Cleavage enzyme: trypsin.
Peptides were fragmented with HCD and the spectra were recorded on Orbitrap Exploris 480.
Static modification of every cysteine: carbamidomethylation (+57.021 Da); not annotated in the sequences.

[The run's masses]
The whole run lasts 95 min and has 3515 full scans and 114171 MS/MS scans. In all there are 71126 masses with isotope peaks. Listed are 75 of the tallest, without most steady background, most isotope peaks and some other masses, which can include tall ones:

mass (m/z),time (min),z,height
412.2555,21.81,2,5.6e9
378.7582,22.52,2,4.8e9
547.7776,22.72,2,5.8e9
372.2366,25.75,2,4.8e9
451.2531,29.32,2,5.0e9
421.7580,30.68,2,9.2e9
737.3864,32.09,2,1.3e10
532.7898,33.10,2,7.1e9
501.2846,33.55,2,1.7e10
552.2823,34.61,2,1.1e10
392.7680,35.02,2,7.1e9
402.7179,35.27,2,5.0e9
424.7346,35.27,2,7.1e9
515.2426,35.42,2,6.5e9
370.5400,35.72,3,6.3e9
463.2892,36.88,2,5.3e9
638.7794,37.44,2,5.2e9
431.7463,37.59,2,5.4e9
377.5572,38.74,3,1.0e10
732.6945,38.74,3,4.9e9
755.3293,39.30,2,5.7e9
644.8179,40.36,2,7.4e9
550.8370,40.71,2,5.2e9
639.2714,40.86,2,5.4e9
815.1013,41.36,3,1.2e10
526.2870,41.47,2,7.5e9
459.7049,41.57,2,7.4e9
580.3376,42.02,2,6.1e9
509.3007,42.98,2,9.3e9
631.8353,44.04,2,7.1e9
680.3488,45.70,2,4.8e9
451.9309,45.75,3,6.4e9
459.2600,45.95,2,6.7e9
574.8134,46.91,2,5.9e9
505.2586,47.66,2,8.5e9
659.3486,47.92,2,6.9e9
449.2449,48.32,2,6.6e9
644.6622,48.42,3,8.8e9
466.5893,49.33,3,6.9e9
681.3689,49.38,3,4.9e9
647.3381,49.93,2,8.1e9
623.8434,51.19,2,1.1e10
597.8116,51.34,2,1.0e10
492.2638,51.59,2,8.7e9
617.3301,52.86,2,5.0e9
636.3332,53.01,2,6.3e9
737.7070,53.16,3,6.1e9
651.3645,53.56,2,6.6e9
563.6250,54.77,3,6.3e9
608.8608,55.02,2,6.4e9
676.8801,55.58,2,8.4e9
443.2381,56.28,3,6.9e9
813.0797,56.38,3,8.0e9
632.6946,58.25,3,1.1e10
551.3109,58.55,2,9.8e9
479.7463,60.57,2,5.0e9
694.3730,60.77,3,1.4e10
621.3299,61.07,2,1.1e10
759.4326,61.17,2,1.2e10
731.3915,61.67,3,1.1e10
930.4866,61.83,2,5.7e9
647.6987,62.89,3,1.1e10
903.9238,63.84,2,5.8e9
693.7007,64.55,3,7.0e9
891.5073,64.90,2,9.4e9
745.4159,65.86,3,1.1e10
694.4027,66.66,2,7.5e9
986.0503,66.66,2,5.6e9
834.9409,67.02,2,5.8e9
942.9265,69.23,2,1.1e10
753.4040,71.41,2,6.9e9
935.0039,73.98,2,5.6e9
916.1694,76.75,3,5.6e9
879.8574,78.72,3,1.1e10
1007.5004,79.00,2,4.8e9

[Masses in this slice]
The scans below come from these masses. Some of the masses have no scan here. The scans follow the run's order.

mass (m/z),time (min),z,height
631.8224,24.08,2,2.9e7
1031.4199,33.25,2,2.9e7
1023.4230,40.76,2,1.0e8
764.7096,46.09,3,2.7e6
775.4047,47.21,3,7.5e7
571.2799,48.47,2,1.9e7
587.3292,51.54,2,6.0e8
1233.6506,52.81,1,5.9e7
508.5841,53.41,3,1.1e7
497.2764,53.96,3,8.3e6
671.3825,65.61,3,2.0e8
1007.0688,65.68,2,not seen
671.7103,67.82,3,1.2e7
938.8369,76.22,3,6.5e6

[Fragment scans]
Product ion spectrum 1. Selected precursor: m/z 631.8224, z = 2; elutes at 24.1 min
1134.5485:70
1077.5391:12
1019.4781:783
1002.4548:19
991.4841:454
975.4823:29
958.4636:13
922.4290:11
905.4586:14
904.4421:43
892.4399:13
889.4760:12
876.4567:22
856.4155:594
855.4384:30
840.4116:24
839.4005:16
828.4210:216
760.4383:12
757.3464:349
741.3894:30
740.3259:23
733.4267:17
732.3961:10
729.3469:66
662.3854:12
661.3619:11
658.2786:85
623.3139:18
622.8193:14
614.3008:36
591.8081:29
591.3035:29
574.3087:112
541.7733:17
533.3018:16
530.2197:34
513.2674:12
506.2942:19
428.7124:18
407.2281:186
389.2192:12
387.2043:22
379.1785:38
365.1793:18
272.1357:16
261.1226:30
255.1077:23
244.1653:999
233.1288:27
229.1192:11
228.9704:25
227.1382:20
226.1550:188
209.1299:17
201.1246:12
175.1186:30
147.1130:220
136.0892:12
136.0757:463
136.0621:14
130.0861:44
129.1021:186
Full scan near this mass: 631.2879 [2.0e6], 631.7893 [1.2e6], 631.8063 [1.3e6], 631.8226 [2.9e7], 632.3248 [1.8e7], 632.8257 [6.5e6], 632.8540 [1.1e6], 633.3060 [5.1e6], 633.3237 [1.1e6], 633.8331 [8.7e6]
Peak assignments: 147.11 (y1), 244.17 (y2), 407.23 (y3), 506.29 (y4), 662.39 (y6), 733.43 (y7), 574.31 (y10 2+), 272.14 (b2), 530.22 (b4), 658.28 (b6), 757.35 (b7), 379.18 (b7 2+), 856.42 (b8), 428.71 (b8 2+), 1019.48 (b9), 129.10 (y1-H2O), 130.09 (y1-NH3), 226.16 (y2-H2O), 227.14 (y2-NH3), 389.22 (y3-H2O), 255.11 (b2-NH3), 740.33 (b7-NH3), 1002.45 (b9-NH3), 729.35 (a7), 828.42 (a8), 991.48 (a9), 622.82 (p-H2O 2+), 623.31 (p-NH3 2+), 233.13 (internal-YP-CO), 261.12 (internal-YP), 136.08 (immonium Y)
What it could be:
  DREEAGVVYPK - 99%

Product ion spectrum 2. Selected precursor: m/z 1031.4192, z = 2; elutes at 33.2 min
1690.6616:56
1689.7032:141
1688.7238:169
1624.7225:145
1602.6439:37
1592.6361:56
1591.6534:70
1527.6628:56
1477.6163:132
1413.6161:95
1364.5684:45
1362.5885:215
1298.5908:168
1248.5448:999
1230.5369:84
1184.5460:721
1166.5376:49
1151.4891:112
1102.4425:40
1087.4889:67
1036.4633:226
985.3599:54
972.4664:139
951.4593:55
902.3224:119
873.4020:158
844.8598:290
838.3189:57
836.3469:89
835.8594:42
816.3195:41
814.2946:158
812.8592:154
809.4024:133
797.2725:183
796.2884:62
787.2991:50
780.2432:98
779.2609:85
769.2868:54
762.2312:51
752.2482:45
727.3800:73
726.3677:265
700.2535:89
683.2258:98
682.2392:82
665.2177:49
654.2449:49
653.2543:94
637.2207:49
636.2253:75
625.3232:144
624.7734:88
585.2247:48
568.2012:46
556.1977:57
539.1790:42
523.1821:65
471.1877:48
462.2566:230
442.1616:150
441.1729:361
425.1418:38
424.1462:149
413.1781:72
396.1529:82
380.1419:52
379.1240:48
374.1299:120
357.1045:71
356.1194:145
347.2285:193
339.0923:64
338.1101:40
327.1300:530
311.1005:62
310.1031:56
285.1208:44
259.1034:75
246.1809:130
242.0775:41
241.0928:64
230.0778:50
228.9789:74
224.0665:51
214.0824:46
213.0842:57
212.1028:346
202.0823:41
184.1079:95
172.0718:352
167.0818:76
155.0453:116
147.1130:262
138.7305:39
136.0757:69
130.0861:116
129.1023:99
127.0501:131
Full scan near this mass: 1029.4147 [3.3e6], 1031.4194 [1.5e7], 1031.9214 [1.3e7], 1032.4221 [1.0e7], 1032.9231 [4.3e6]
Peak assignments: 147.11 (y1), 246.18 (y2), 347.23 (y3), 462.26 (y4), 625.32 (y5), 726.37 (y6), 873.40 (y7), 1036.46 (y8), 1151.49 (y9), 1248.54 (y10), 624.77 (y10 2+), 1362.59 (y11), 1477.62 (y12), 1591.65 (y13), 1688.72 (y14), 844.86 (y14 2+), 172.07 (b2), 259.10 (b3), 374.13 (b4), 471.19 (b5), 585.22 (b6), 700.25 (b7), 814.29 (b8), 129.10 (y1-H2O), 130.09 (y1-NH3), 809.40 (y7-CH4SO), 972.47 (y8-CH4SO), 1087.49 (y9-CH4SO), 1184.55 (y10-CH4SO), 1230.54 (y10-H2O), 1298.59 (y11-CH4SO), 1413.62 (y12-CH4SO), 1527.66 (y13-CH4SO), 1624.72 (y14-CH4SO), 812.86 (y14-CH4SO 2+), 835.86 (y14-H2O 2+), 836.35 (y14-NH3 2+), 155.05 (b2-NH3), 241.09 (b3-H2O), 242.08 (b3-NH3), 356.12 (b4-H2O), 357.10 (b4-NH3), 568.20 (b6-NH3), 682.24 (b7-H2O), 683.23 (b7-NH3), 796.29 (b8-H2O), 797.27 (b8-NH3), 184.11 (internal-PN-CO), 202.08 (internal-NS), 212.10 (internal-PN), 230.08 (internal-ND), 327.13 (internal-DPN), 380.14 (internal-TYD), 441.17 (internal-PNDN), 523.18 (internal-PDYM[Oxidation]), 653.25 (internal-PNDNPD), 787.30 (internal-PDYM[Oxidation]TY), 136.08 (immonium Y)
What it could be:
  GNSDPNDNPDYM[Oxidation]TYDTVK - 99%

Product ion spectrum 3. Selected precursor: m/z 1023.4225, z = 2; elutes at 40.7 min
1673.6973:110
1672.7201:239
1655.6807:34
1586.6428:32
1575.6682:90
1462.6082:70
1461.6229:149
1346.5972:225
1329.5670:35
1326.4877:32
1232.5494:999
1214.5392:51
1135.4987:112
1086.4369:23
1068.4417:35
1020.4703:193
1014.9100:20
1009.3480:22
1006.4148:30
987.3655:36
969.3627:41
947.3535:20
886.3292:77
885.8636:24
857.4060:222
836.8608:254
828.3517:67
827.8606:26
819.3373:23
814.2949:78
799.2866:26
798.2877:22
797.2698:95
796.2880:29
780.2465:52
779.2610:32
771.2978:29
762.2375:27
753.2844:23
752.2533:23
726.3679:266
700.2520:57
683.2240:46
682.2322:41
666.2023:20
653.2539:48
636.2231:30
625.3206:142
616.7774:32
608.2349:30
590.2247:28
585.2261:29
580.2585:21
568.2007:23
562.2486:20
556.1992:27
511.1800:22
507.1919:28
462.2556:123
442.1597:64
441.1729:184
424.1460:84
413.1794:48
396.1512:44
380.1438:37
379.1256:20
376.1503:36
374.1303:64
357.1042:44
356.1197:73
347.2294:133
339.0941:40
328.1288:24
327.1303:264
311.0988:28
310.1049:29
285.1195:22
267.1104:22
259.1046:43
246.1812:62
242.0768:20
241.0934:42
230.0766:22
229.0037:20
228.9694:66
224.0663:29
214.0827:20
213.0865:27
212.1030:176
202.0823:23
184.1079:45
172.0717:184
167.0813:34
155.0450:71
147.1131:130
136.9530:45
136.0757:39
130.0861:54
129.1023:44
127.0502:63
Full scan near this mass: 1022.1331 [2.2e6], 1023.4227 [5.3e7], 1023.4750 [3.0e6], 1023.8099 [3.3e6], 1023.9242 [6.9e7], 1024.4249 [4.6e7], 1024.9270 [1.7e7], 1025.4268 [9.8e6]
Compared with scan 2, this peptide measures about 15.99 Da lighter. Recurring here: scan 2's b7, b8, y1, y2, y3, y4, y5 and y6. Moved by the same mass, divided by the ion's charge: that scan's y7 to 857.41, y8 to 1020.47, y9 to 1135.50, y10 to 1232.55, y10 2+ to 616.78.
Peak assignments: 147.11 (y1), 246.18 (y2), 347.23 (y3), 462.26 (y4), 625.32 (y5), 726.37 (y6), 857.41 (y7), 1020.47 (y8), 1135.50 (y9), 1232.55 (y10), 616.78 (y10 2+), 1346.60 (y11), 1461.62 (y12), 1575.67 (y13), 1672.72 (y14), 836.86 (y14 2+), 172.07 (b2), 259.10 (b3), 374.13 (b4), 585.23 (b6), 700.25 (b7), 814.29 (b8), 129.10 (y1-H2O), 130.09 (y1-NH3), 1214.54 (y10-H2O), 1329.57 (y11-NH3), 1655.68 (y14-NH3), 827.86 (y14-H2O 2+), 828.35 (y14-NH3 2+), 885.86 (y15-NH3 2+), 155.05 (b2-NH3), 241.09 (b3-H2O), 242.08 (b3-NH3), 356.12 (b4-H2O), 357.10 (b4-NH3), 568.20 (b6-NH3), 683.22 (b7-NH3), 796.29 (b8-H2O), 797.27 (b8-NH3), 1009.35 (b10-NH3), 1014.91 (p-NH3 2+), 184.11 (internal-PN-CO), 202.08 (internal-NS), 212.10 (internal-PN), 213.09 (internal-DP), 230.08 (internal-ND), 327.13 (internal-DPN), 376.15 (internal-PDY), 380.14 (internal-TYD), 441.17 (internal-PNDN), 442.16 (internal-DPND), 507.19 (internal-PDYM), 608.23 (internal-PDYMT), 653.25 (internal-PNDNPD), 771.30 (internal-PDYMTY), 136.08 (immonium Y)
What it could be:
  GNSDPNDNPDYMTYDTVK - 99%

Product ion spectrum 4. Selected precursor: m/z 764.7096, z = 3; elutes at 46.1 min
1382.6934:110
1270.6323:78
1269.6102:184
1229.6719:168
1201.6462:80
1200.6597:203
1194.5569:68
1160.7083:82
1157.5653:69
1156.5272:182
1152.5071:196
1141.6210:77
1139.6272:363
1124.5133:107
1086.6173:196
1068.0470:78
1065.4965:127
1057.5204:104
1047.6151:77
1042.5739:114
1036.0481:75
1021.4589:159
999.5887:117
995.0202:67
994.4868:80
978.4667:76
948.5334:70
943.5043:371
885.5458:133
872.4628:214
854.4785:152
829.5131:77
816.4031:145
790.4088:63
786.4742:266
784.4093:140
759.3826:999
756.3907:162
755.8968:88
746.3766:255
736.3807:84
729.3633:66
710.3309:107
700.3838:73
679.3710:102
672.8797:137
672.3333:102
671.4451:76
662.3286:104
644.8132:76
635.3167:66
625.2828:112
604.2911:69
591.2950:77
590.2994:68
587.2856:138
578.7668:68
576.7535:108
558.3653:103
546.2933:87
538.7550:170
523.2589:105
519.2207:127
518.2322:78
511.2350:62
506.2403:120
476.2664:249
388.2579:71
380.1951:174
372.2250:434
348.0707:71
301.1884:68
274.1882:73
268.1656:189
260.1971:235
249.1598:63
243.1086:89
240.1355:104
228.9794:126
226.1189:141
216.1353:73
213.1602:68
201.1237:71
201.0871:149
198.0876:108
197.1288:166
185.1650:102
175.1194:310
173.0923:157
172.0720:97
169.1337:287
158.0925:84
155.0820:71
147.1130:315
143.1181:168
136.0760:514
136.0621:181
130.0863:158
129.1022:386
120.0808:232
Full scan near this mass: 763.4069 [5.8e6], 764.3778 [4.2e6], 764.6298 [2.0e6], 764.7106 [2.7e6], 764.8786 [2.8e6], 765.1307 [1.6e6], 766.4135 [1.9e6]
Peak assignments: 175.12 (y1), 476.27 (y4), 591.30 (y5), 662.33 (y6), 759.38 (y7), 380.20 (y7 2+), 872.46 (y8), 943.50 (y9), 1042.57 (y10), 1139.63 (y11), 506.24 (b4), 1021.46 (b8), 511.24 (b8 2+), 1152.51 (b9), 576.75 (b9 2+), 625.28 (b10 2+), 710.33 (b12 2+), 158.09 (y1-NH3), 1382.69 (y13-NH3), 994.49 (y18-H2O 2+), 1124.51 (a9), 268.17 (internal-PVA), 136.08 (immonium Y)
What it could be:
  REGYKEEEMPVALPADGMIR selected as M+1 - 99%

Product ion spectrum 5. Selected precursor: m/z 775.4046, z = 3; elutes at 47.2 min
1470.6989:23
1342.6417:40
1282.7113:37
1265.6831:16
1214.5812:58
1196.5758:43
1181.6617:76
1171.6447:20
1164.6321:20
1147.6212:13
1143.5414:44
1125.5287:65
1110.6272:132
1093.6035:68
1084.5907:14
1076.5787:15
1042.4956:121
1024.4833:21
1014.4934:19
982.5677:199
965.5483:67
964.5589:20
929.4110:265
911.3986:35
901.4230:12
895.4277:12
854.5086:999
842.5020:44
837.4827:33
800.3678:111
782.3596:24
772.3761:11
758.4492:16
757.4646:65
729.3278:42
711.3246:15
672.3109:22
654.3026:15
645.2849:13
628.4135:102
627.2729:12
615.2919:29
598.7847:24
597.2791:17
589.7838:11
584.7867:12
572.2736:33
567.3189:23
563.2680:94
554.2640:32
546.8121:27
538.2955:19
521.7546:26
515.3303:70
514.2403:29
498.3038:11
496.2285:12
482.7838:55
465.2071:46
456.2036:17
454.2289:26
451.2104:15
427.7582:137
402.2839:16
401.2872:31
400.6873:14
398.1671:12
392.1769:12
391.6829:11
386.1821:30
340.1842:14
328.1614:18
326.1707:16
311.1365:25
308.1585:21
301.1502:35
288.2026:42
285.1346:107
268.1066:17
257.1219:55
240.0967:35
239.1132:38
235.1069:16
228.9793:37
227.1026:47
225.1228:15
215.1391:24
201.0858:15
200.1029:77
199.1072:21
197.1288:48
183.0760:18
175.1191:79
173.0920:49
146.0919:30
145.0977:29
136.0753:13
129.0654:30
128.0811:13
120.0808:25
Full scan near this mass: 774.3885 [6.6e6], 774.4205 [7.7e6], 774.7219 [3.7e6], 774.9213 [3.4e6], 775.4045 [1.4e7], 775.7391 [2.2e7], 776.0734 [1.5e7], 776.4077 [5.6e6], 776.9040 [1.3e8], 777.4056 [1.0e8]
Peak assignments: 175.12 (y1), 288.20 (y2), 401.29 (y3), 515.33 (y4), 628.41 (y5), 854.51 (y7), 427.76 (y7 2+), 982.57 (y8), 1110.63 (y9), 1181.66 (y10), 1282.71 (y11), 285.13 (b2), 386.18 (b3), 514.24 (b4), 615.29 (b5), 672.31 (b6), 729.33 (b7), 800.37 (b8), 400.69 (b8 2+), 929.41 (b9), 465.21 (b9 2+), 1042.50 (b10), 521.75 (b10 2+), 1143.54 (b11), 572.27 (b11 2+), 1214.58 (b12), 1342.64 (b13), 1470.70 (b14), 498.30 (y4-NH3), 837.48 (y7-NH3), 964.56 (y8-H2O), 965.55 (y8-NH3), 482.78 (y8-H2O 2+), 1093.60 (y9-NH3), 546.81 (y9-H2O 2+), 1164.63 (y10-NH3), 1265.68 (y11-NH3), 496.23 (b4-H2O), 597.28 (b5-H2O), 654.30 (b6-H2O), 711.32 (b7-H2O), 782.36 (b8-H2O), 391.68 (b8-H2O 2+), 392.18 (b8-NH3 2+), 911.40 (b9-H2O), 456.20 (b9-H2O 2+), 1024.48 (b10-H2O), 1125.53 (b11-H2O), 563.27 (b11-H2O 2+), 1196.58 (b12-H2O), 598.78 (b12-H2O 2+), 772.38 (a8), 1014.49 (a10), 129.07 (internal-GA), 145.10 (internal-TA-CO), 173.09 (internal-TA), 183.08 (internal-AE-H2O), 197.13 (internal-LT-H2O), 199.11 (internal-PE-CO), 200.10 (internal-AQ), 201.09 (internal-AE), 215.14 (internal-LT), 227.10 (internal-PE), 239.11 (internal-HT), 257.12 (internal-QQ), 301.15 (internal-TAQ), 328.16 (internal-AQQ), 340.18 (internal-PEI), 454.23 (internal-PEIN), 120.08 (immonium F)
What it could be:
  FHTQTGGAELTAQQPEINIIR - 99%

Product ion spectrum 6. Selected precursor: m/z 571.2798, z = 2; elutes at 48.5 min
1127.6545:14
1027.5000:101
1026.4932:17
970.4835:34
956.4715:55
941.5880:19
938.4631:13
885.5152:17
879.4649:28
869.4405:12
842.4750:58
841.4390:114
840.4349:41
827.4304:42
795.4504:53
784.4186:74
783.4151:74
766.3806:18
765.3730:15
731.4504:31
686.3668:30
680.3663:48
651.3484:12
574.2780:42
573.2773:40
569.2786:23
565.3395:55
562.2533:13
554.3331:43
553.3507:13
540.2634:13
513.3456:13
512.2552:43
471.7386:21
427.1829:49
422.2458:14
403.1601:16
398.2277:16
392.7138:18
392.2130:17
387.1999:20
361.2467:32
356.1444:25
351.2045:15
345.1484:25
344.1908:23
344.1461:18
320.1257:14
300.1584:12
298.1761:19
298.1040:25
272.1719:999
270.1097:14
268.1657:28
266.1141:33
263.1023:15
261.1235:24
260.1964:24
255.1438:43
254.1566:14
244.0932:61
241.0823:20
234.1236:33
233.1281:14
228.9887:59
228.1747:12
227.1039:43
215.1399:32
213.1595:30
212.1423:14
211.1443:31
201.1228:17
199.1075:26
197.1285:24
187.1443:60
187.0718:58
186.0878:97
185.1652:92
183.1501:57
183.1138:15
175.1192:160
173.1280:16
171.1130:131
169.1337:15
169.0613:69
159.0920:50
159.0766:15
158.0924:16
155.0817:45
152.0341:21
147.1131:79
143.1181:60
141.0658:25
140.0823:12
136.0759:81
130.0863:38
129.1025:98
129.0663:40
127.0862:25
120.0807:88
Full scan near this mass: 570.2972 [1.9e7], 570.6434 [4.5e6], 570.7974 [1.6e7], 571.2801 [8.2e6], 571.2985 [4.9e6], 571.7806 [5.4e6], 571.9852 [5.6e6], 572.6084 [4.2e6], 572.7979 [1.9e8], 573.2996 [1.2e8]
Peak assignments: 147.11 (y1), 260.20 (y2), 361.25 (y3), 565.34 (y5), 680.37 (y6), 827.43 (y7), 956.47 (y8), 186.09 (b2), 129.10 (y1-H2O), 130.09 (y1-NH3), 938.46 (y8-H2O), 169.06 (b2-NH3), 298.10 (b3-NH3), 158.09 (a2), 120.08 (immonium F)
What it could be:
  GQEFDGFTLK - 90%

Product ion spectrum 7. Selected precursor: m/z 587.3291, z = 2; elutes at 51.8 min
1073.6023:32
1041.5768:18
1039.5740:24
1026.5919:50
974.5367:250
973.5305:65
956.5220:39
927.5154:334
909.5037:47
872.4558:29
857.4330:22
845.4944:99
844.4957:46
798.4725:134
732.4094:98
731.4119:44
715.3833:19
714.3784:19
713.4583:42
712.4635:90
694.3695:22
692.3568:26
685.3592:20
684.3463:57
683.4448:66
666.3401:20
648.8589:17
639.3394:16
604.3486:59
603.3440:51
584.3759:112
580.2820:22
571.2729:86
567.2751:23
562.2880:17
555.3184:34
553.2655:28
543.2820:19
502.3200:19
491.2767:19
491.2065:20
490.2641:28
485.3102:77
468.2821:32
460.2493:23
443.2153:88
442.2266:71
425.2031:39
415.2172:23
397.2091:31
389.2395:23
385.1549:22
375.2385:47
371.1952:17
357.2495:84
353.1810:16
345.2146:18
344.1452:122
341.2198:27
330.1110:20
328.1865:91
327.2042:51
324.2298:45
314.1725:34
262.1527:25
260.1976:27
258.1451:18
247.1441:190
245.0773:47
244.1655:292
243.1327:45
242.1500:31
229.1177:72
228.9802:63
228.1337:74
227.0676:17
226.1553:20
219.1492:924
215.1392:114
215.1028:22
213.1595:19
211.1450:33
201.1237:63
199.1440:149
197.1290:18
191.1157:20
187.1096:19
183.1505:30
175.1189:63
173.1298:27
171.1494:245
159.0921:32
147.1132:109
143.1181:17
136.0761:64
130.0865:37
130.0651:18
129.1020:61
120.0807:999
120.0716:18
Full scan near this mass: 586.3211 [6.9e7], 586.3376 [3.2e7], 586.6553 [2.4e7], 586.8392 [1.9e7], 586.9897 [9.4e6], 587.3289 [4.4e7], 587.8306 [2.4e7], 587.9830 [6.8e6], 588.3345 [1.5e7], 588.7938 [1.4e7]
Peak assignments: 147.11 (y1), 244.17 (y2), 357.25 (y3), 485.31 (y4), 584.38 (y5), 683.44 (y6), 798.47 (y7), 927.52 (y8), 1026.59 (y9), 247.14 (b2), 129.10 (y1-H2O), 130.09 (y1-NH3), 226.16 (y2-H2O), 468.28 (y4-NH3), 909.50 (y8-H2O), 219.15 (a2), 171.15 (internal-VV-CO), 183.15 (internal-LP-CO), 187.11 (internal-DV-CO), 199.14 (internal-VV), 201.12 (internal-VE-CO), 211.15 (internal-LP), 215.10 (internal-DV), 227.07 (internal-ED-H2O), 228.13 (internal-VQ), 229.12 (internal-VE), 242.15 (internal-QL), 245.08 (internal-ED), 314.17 (internal-DVV), 327.20 (internal-VVQ), 341.22 (internal-VQL), 344.15 (internal-VED), 442.23 (internal-DVVQ), 443.22 (internal-VEDV), 120.08 (immonium F)
What it could be:
  FVEDVVQLPK - 99%

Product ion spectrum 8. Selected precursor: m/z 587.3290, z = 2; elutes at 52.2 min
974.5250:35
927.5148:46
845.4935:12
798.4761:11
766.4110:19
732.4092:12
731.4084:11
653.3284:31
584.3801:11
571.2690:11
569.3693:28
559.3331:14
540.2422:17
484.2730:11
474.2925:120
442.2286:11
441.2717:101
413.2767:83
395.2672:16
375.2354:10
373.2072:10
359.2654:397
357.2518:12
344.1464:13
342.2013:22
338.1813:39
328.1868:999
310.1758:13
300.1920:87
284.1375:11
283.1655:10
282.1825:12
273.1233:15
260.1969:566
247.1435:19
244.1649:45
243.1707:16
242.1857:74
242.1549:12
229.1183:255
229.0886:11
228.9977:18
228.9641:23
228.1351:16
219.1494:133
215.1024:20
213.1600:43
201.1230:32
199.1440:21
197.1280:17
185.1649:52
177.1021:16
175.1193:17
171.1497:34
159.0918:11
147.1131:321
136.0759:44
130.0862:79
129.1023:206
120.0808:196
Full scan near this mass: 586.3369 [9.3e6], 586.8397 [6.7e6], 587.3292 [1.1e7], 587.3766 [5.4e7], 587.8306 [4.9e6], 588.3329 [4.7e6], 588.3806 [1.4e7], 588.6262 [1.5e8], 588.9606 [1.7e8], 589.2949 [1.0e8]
The same precursor as scan 7 and at about the same time. The peaks in common include that scan's b2, y1, y2, y3, y5, y7 and y8.
Peak assignments: 147.11 (y1), 244.16 (y2), 357.25 (y3), 584.38 (y5), 798.48 (y7), 927.51 (y8), 247.14 (b2), 129.10 (y1-H2O), 130.09 (y1-NH3), 219.15 (a2), 120.08 (immonium F)
What it could be:
  FVEDVVQLPK - 98%

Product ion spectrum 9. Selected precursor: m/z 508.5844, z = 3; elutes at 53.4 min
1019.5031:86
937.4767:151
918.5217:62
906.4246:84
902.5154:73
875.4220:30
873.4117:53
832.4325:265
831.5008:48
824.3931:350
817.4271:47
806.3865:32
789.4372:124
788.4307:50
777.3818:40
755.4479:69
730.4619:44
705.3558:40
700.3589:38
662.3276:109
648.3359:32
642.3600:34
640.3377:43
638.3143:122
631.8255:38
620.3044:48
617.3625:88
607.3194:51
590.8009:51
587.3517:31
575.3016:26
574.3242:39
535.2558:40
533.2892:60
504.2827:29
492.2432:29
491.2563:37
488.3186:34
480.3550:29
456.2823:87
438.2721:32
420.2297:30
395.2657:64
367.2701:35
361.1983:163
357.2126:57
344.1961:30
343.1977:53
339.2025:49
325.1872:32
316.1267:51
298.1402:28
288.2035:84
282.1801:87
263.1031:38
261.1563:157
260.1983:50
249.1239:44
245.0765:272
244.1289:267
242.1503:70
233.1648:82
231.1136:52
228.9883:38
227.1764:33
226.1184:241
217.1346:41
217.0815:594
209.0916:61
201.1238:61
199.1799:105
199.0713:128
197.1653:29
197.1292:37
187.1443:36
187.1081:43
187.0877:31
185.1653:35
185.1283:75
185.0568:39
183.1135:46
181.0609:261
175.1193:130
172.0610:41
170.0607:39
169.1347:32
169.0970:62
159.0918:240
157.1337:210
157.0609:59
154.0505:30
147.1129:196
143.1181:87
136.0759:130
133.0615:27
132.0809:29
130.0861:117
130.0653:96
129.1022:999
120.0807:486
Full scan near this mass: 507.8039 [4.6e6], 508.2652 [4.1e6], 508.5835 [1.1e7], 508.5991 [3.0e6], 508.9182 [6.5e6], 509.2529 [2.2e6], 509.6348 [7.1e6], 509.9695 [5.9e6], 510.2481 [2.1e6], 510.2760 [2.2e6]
Peak assignments: 147.11 (y1), 261.16 (y2), 638.31 (y5), 824.39 (y6), 937.48 (y7), 533.29 (y8 2+), 590.80 (y9 2+), 640.34 (y10 2+), 245.08 (b2), 129.10 (y1-H2O), 130.09 (y1-NH3), 244.13 (y2-NH3), 344.20 (y3-H2O), 491.26 (y4-H2O), 492.24 (y4-NH3), 620.30 (y5-H2O), 806.39 (y6-H2O), 631.83 (y10-NH3 2+), 217.08 (a2), 343.20 (internal-VDK), 357.21 (internal-DKI), 456.28 (internal-VDKI), 120.08 (immonium F), 159.09 (immonium W)
What it could be:
  DEVDKIWEFTNK - 99%
Probable co-eluting peptide: IFDKLEELDCIK (3+), giving 260.20 (y2), 420.23 (y3), 504.28 (b4), 535.26 (y4), 617.36 (b5), 648.34 (y5), 777.38 (y6), 906.42 (y7), 1019.50 (y8)

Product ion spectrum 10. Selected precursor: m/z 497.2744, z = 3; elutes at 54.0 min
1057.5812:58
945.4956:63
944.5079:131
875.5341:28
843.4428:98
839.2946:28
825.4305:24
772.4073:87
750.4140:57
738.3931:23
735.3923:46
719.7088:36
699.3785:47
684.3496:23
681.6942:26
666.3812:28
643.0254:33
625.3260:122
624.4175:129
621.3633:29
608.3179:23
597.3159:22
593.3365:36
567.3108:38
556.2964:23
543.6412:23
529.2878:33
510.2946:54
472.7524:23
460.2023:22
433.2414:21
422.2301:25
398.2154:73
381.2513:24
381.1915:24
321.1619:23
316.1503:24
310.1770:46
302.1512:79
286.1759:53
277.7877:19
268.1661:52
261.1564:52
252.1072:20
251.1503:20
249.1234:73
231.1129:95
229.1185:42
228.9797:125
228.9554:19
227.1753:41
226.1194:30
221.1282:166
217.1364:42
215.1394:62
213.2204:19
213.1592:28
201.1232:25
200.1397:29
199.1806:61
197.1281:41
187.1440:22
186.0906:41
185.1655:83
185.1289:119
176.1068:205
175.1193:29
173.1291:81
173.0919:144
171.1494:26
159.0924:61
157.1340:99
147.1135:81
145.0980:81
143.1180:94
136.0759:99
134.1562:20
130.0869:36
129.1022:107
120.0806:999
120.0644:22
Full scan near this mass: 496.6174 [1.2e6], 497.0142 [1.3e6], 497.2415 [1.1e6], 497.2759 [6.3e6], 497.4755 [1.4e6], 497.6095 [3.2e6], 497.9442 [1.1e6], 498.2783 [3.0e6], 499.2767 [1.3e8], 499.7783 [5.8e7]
Peak assignments: 147.11 (y1), 261.16 (y2), 398.22 (y3), 772.41 (y6), 843.44 (y7), 422.23 (y7 2+), 944.51 (y8), 472.75 (y8 2+), 1057.58 (y9), 529.29 (y9 2+), 621.36 (y11 2+), 249.12 (b2), 433.24 (b4), 129.10 (y1-H2O), 130.09 (y1-NH3), 381.19 (y3-NH3), 608.32 (y5-NH3), 231.11 (b2-H2O), 302.15 (b3-H2O), 221.13 (a2), 145.10 (internal-TA-CO), 157.13 (internal-AL-CO), 173.09 (internal-TA), 185.13 (internal-AL), 187.14 (internal-LT-CO), 197.13 (internal-LT-H2O), 199.18 (internal-LL-CO), 215.14 (internal-LT), 227.18 (internal-LL), 251.15 (internal-LH), 252.11 (internal-HN), 268.17 (internal-TAL-H2O), 286.18 (internal-TAL), 120.08 (immonium F)
What it could be:
  FTALLTAFNLHNK - 99%

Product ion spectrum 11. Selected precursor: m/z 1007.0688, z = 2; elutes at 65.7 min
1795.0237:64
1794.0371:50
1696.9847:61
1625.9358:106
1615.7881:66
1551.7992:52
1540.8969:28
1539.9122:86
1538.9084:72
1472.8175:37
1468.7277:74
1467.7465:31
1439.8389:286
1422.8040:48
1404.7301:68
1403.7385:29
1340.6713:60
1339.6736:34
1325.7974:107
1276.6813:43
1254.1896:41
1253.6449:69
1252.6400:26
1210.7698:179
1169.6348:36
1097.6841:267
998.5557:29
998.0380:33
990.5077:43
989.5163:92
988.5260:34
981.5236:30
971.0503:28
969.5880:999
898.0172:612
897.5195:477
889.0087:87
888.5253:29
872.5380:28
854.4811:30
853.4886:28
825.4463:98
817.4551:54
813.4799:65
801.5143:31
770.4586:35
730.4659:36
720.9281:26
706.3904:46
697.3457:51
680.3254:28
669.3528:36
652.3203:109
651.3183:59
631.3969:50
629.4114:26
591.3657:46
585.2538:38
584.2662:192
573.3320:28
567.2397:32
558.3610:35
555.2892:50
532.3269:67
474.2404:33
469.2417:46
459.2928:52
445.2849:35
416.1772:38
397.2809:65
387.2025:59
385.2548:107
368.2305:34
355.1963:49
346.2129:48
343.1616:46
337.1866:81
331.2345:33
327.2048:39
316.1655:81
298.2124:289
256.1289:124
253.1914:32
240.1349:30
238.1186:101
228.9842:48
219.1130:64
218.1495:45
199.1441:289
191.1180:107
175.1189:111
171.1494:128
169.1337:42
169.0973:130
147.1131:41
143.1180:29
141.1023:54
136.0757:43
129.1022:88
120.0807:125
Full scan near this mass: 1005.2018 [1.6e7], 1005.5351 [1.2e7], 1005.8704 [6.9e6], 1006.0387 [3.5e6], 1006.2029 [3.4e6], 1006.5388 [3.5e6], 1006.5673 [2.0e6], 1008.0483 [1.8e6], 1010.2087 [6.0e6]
Peak assignments: 175.12 (y1), 385.25 (y3), 532.33 (y4), 631.40 (y5), 730.47 (y6), 872.54 (y8), 969.59 (y9), 1097.68 (y10), 1210.77 (y11), 1325.80 (y12), 1439.84 (y13), 1538.91 (y14), 1625.94 (y15), 813.48 (y15 2+), 1696.98 (y16), 1794.04 (y17), 897.52 (y17 2+), 971.05 (y18 2+), 219.11 (b2), 316.17 (b3), 387.20 (b4), 474.24 (b5), 368.23 (y3-NH3), 1422.80 (y13-NH3), 888.53 (y17-H2O 2+), 889.01 (y17-NH3 2+), 555.29 (b6-H2O), 191.12 (a2), 141.10 (internal-PA-CO), 169.10 (internal-PA), 171.15 (internal-VV-CO), 199.14 (internal-VV), 238.12 (internal-PAS-H2O), 240.13 (internal-PAA), 256.13 (internal-PAS), 343.16 (internal-NDL), 346.21 (internal-VVF), 355.20 (internal-PASV), 416.18 (internal-SVND), 469.24 (internal-PASVN), 584.27 (internal-PASVND), 120.08 (immonium F), 898.02 (y17 2+ 13C), 1539.91 (y14 13C)
What it could be:
  AFPASVNDLKPAAVVFPLR selected as M+1 - 99%

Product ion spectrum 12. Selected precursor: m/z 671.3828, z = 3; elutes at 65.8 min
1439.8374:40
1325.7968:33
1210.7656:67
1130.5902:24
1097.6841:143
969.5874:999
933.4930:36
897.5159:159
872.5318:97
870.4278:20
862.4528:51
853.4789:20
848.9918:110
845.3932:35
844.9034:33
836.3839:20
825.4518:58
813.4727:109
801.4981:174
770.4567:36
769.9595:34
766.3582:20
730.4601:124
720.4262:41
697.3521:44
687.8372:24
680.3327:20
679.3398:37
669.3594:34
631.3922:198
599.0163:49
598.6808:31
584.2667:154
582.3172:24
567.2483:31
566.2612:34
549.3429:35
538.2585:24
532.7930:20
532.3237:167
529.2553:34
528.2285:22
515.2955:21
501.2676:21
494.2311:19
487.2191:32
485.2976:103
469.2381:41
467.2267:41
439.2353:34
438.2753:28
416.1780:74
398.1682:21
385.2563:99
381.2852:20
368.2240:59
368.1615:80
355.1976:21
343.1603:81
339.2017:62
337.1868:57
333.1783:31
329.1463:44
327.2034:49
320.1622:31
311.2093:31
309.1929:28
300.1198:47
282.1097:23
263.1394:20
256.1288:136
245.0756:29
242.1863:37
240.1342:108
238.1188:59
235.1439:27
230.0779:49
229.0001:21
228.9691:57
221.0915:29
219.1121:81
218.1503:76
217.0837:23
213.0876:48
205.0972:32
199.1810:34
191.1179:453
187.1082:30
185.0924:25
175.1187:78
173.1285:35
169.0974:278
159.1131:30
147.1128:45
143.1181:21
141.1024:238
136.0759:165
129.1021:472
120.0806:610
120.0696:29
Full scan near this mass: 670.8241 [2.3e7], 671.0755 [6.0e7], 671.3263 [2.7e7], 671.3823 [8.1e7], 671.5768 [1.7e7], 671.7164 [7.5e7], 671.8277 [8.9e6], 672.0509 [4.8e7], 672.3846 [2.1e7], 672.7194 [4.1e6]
Peak assignments: 175.12 (y1), 385.26 (y3), 532.32 (y4), 631.39 (y5), 730.46 (y6), 801.50 (y7), 872.53 (y8), 969.59 (y9), 485.30 (y9 2+), 1097.68 (y10), 549.34 (y10 2+), 1210.77 (y11), 1325.80 (y12), 1439.84 (y13), 720.43 (y13 2+), 769.96 (y14 2+), 813.47 (y15 2+), 848.99 (y16 2+), 897.52 (y17 2+), 598.68 (y17 3+), 219.11 (b2), 515.30 (y4-NH3), 191.12 (a2), 141.10 (internal-PA-CO), 159.11 (internal-SV-CO), 169.10 (internal-PA), 187.11 (internal-SV), 230.08 (internal-ND), 238.12 (internal-PAS-H2O), 240.13 (internal-PAA), 242.19 (internal-LK), 256.13 (internal-PAS), 329.15 (internal-VND), 339.20 (internal-PAAV), 343.16 (internal-NDL), 355.20 (internal-PASV), 416.18 (internal-SVND), 469.24 (internal-PASVN), 584.27 (internal-PASVND), 120.08 (immonium F), 599.02 (y17 3+ 13C), 770.46 (y14 2+ 13C)
What it could be:
  AFPASVNDLKPAAVVFPLR - 99%

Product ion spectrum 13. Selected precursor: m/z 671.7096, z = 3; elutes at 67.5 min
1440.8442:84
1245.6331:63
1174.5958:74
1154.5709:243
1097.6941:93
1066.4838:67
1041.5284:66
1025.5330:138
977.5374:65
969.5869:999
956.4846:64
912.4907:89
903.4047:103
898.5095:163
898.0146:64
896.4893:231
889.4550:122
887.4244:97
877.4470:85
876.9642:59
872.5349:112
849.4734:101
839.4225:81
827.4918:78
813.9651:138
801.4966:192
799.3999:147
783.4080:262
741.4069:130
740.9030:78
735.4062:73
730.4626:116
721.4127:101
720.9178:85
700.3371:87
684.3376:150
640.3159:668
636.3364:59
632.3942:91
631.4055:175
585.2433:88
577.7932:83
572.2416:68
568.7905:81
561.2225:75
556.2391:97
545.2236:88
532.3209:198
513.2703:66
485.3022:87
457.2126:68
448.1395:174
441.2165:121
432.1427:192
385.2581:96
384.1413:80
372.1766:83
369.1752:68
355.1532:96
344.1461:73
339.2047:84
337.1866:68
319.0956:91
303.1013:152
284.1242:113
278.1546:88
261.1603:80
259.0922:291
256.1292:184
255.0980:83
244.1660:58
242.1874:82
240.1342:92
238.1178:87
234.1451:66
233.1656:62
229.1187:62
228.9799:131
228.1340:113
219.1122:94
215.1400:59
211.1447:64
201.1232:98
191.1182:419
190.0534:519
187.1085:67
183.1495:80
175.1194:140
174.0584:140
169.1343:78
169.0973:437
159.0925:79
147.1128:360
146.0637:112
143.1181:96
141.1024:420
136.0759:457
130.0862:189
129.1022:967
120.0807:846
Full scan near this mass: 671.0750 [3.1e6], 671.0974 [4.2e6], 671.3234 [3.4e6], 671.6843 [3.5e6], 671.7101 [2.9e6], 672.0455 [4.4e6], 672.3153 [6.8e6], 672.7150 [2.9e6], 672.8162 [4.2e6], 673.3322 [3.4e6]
Compared with scan 12, the neutral mass is about 0.98 Da heavier. Recurring here: scan 12's y3, y4, y6, y7, y8, y9, y9 2+ and y10. Shifted by that mass, divided by the ion's charge: scan 12's y13 to 1440.84, y13 2+ to 720.92, y15 2+ to 813.97, y16 2+ to 849.47, y17 2+ to 898.01.
Peak assignments: 175.12 (y1), 385.26 (y3), 532.32 (y4), 730.46 (y6), 801.50 (y7), 872.53 (y8), 969.59 (y9), 485.30 (y9 2+), 1097.69 (y10), 1440.84 (y13), 720.92 (y13 2+), 813.97 (y15 2+), 849.47 (y16 2+), 898.01 (y17 2+), 219.11 (b2), 741.41 (b15 2+), 191.12 (a2), 238.12 (internal-PAS-H2O), 240.13 (internal-PAA), 256.13 (internal-PAS), 339.20 (internal-PAAV), 344.15 (internal-N[Deamidated]DL), 120.08 (immonium F)
What it could be:
  AFPASVN[Deamidated]DLKPAAVVFPLR - 95%

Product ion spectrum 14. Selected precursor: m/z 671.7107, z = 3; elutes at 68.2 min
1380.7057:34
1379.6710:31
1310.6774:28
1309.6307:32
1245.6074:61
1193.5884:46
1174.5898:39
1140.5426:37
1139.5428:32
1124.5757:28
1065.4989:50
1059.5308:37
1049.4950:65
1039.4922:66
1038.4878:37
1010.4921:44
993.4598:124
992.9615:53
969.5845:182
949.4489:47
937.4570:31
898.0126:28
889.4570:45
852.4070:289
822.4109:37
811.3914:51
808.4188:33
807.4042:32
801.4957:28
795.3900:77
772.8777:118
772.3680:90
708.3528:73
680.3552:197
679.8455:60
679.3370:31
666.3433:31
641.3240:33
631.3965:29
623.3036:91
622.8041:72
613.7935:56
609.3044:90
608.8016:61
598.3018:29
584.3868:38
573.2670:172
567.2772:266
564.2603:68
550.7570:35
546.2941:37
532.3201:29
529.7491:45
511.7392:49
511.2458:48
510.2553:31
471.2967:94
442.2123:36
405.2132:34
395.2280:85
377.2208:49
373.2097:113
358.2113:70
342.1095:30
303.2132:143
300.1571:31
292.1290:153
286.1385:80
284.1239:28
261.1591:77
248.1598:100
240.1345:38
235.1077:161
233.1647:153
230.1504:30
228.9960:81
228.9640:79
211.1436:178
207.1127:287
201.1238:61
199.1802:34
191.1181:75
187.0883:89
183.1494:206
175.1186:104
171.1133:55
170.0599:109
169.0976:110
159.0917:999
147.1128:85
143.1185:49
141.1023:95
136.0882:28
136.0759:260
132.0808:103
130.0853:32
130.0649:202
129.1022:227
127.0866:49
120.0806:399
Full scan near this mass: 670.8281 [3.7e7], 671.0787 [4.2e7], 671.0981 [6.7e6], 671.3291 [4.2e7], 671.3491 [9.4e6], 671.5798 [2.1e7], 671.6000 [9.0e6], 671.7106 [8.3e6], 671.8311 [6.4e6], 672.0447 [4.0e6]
Peak assignments: 175.12 (y1), 532.32 (y4), 631.40 (y5), 801.50 (y7), 969.58 (y9), 898.01 (y17 2+), 1124.58 (b11-NH3), 598.30 (b12-NH3 2+), 191.12 (a2), 120.08 (immonium F)
What it could be:
  AFPASVN[Deamidated]DLKPAAVVFPLR - 40%
  something else - 60%

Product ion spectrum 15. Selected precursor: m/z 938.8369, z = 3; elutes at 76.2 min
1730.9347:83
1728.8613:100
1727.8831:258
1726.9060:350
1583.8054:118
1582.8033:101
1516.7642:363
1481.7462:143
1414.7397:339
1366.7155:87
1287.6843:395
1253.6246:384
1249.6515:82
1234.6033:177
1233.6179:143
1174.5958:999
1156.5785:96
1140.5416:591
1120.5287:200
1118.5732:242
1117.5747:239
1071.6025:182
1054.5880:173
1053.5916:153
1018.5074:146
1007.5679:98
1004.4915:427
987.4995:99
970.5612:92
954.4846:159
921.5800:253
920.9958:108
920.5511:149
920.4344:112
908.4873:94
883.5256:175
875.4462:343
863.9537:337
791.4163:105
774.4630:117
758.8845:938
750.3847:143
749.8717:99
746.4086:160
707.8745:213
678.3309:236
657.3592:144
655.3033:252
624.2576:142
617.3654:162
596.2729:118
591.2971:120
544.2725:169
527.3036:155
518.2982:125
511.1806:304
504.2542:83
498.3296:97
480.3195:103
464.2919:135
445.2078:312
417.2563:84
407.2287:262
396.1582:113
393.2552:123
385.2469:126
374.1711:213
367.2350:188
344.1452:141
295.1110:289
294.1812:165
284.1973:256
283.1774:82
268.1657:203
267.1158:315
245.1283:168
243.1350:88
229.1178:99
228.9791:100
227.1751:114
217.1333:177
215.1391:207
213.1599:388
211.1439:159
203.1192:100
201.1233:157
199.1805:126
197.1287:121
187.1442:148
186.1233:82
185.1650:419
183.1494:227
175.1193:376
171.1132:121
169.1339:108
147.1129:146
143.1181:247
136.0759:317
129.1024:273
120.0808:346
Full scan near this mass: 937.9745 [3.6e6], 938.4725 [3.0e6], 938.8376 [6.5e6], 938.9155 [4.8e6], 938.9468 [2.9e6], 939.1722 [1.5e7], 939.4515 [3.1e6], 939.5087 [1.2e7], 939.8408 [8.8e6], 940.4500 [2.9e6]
Peak assignments: 175.12 (y1), 617.37 (y5), 746.41 (y6), 875.45 (y7), 1004.49 (y8), 1117.57 (y9), 1174.60 (y10), 1287.68 (y11), 171.11 (b2), 284.20 (b3), 883.53 (b8), 970.56 (b9), 1071.60 (b10), 1414.74 (b13), 707.87 (b13 2+), 1156.58 (y10-H2O), 863.95 (y15-NH3 2+), 1053.59 (b10-H2O), 1054.59 (b10-NH3), 527.30 (b10-H2O 2+), 143.12 (a2), 344.15 (internal-IDD), 1118.57 (y9 13C)
What it could be:
  LGLLK[Methyl]SEQSTIDDILGLEEESLLER - 65%
  LGLLKSE[Methyl]QSTIDDILGLEEESLLER - 20%
  something else - 15%
Same sequence; the site is what is uncertain.

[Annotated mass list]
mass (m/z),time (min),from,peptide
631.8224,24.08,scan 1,DREEAGVVYPK
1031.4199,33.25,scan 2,GNSDPNDNPDYM[Oxidation]TYDTVK
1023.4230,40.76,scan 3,GNSDPNDNPDYMTYDTVK
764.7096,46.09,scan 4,REGYKEEEMPVALPADGMIR selected as M+1
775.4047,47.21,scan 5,FHTQTGGAELTAQQPEINIIR
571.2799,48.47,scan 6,GQEFDGFTLK
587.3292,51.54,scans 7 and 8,FVEDVVQLPK
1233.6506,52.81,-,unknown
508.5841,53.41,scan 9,DEVDKIWEFTNK
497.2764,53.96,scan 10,FTALLTAFNLHNK
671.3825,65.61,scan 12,AFPASVNDLKPAAVVFPLR
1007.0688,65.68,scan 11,AFPASVNDLKPAAVVFPLR selected as M+1
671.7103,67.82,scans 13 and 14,AFPASVN[Deamidated]DLKPAAVVFPLR
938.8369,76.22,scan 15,LGLLK[Methyl]SEQSTIDDILGLEEESLLER (site uncertain)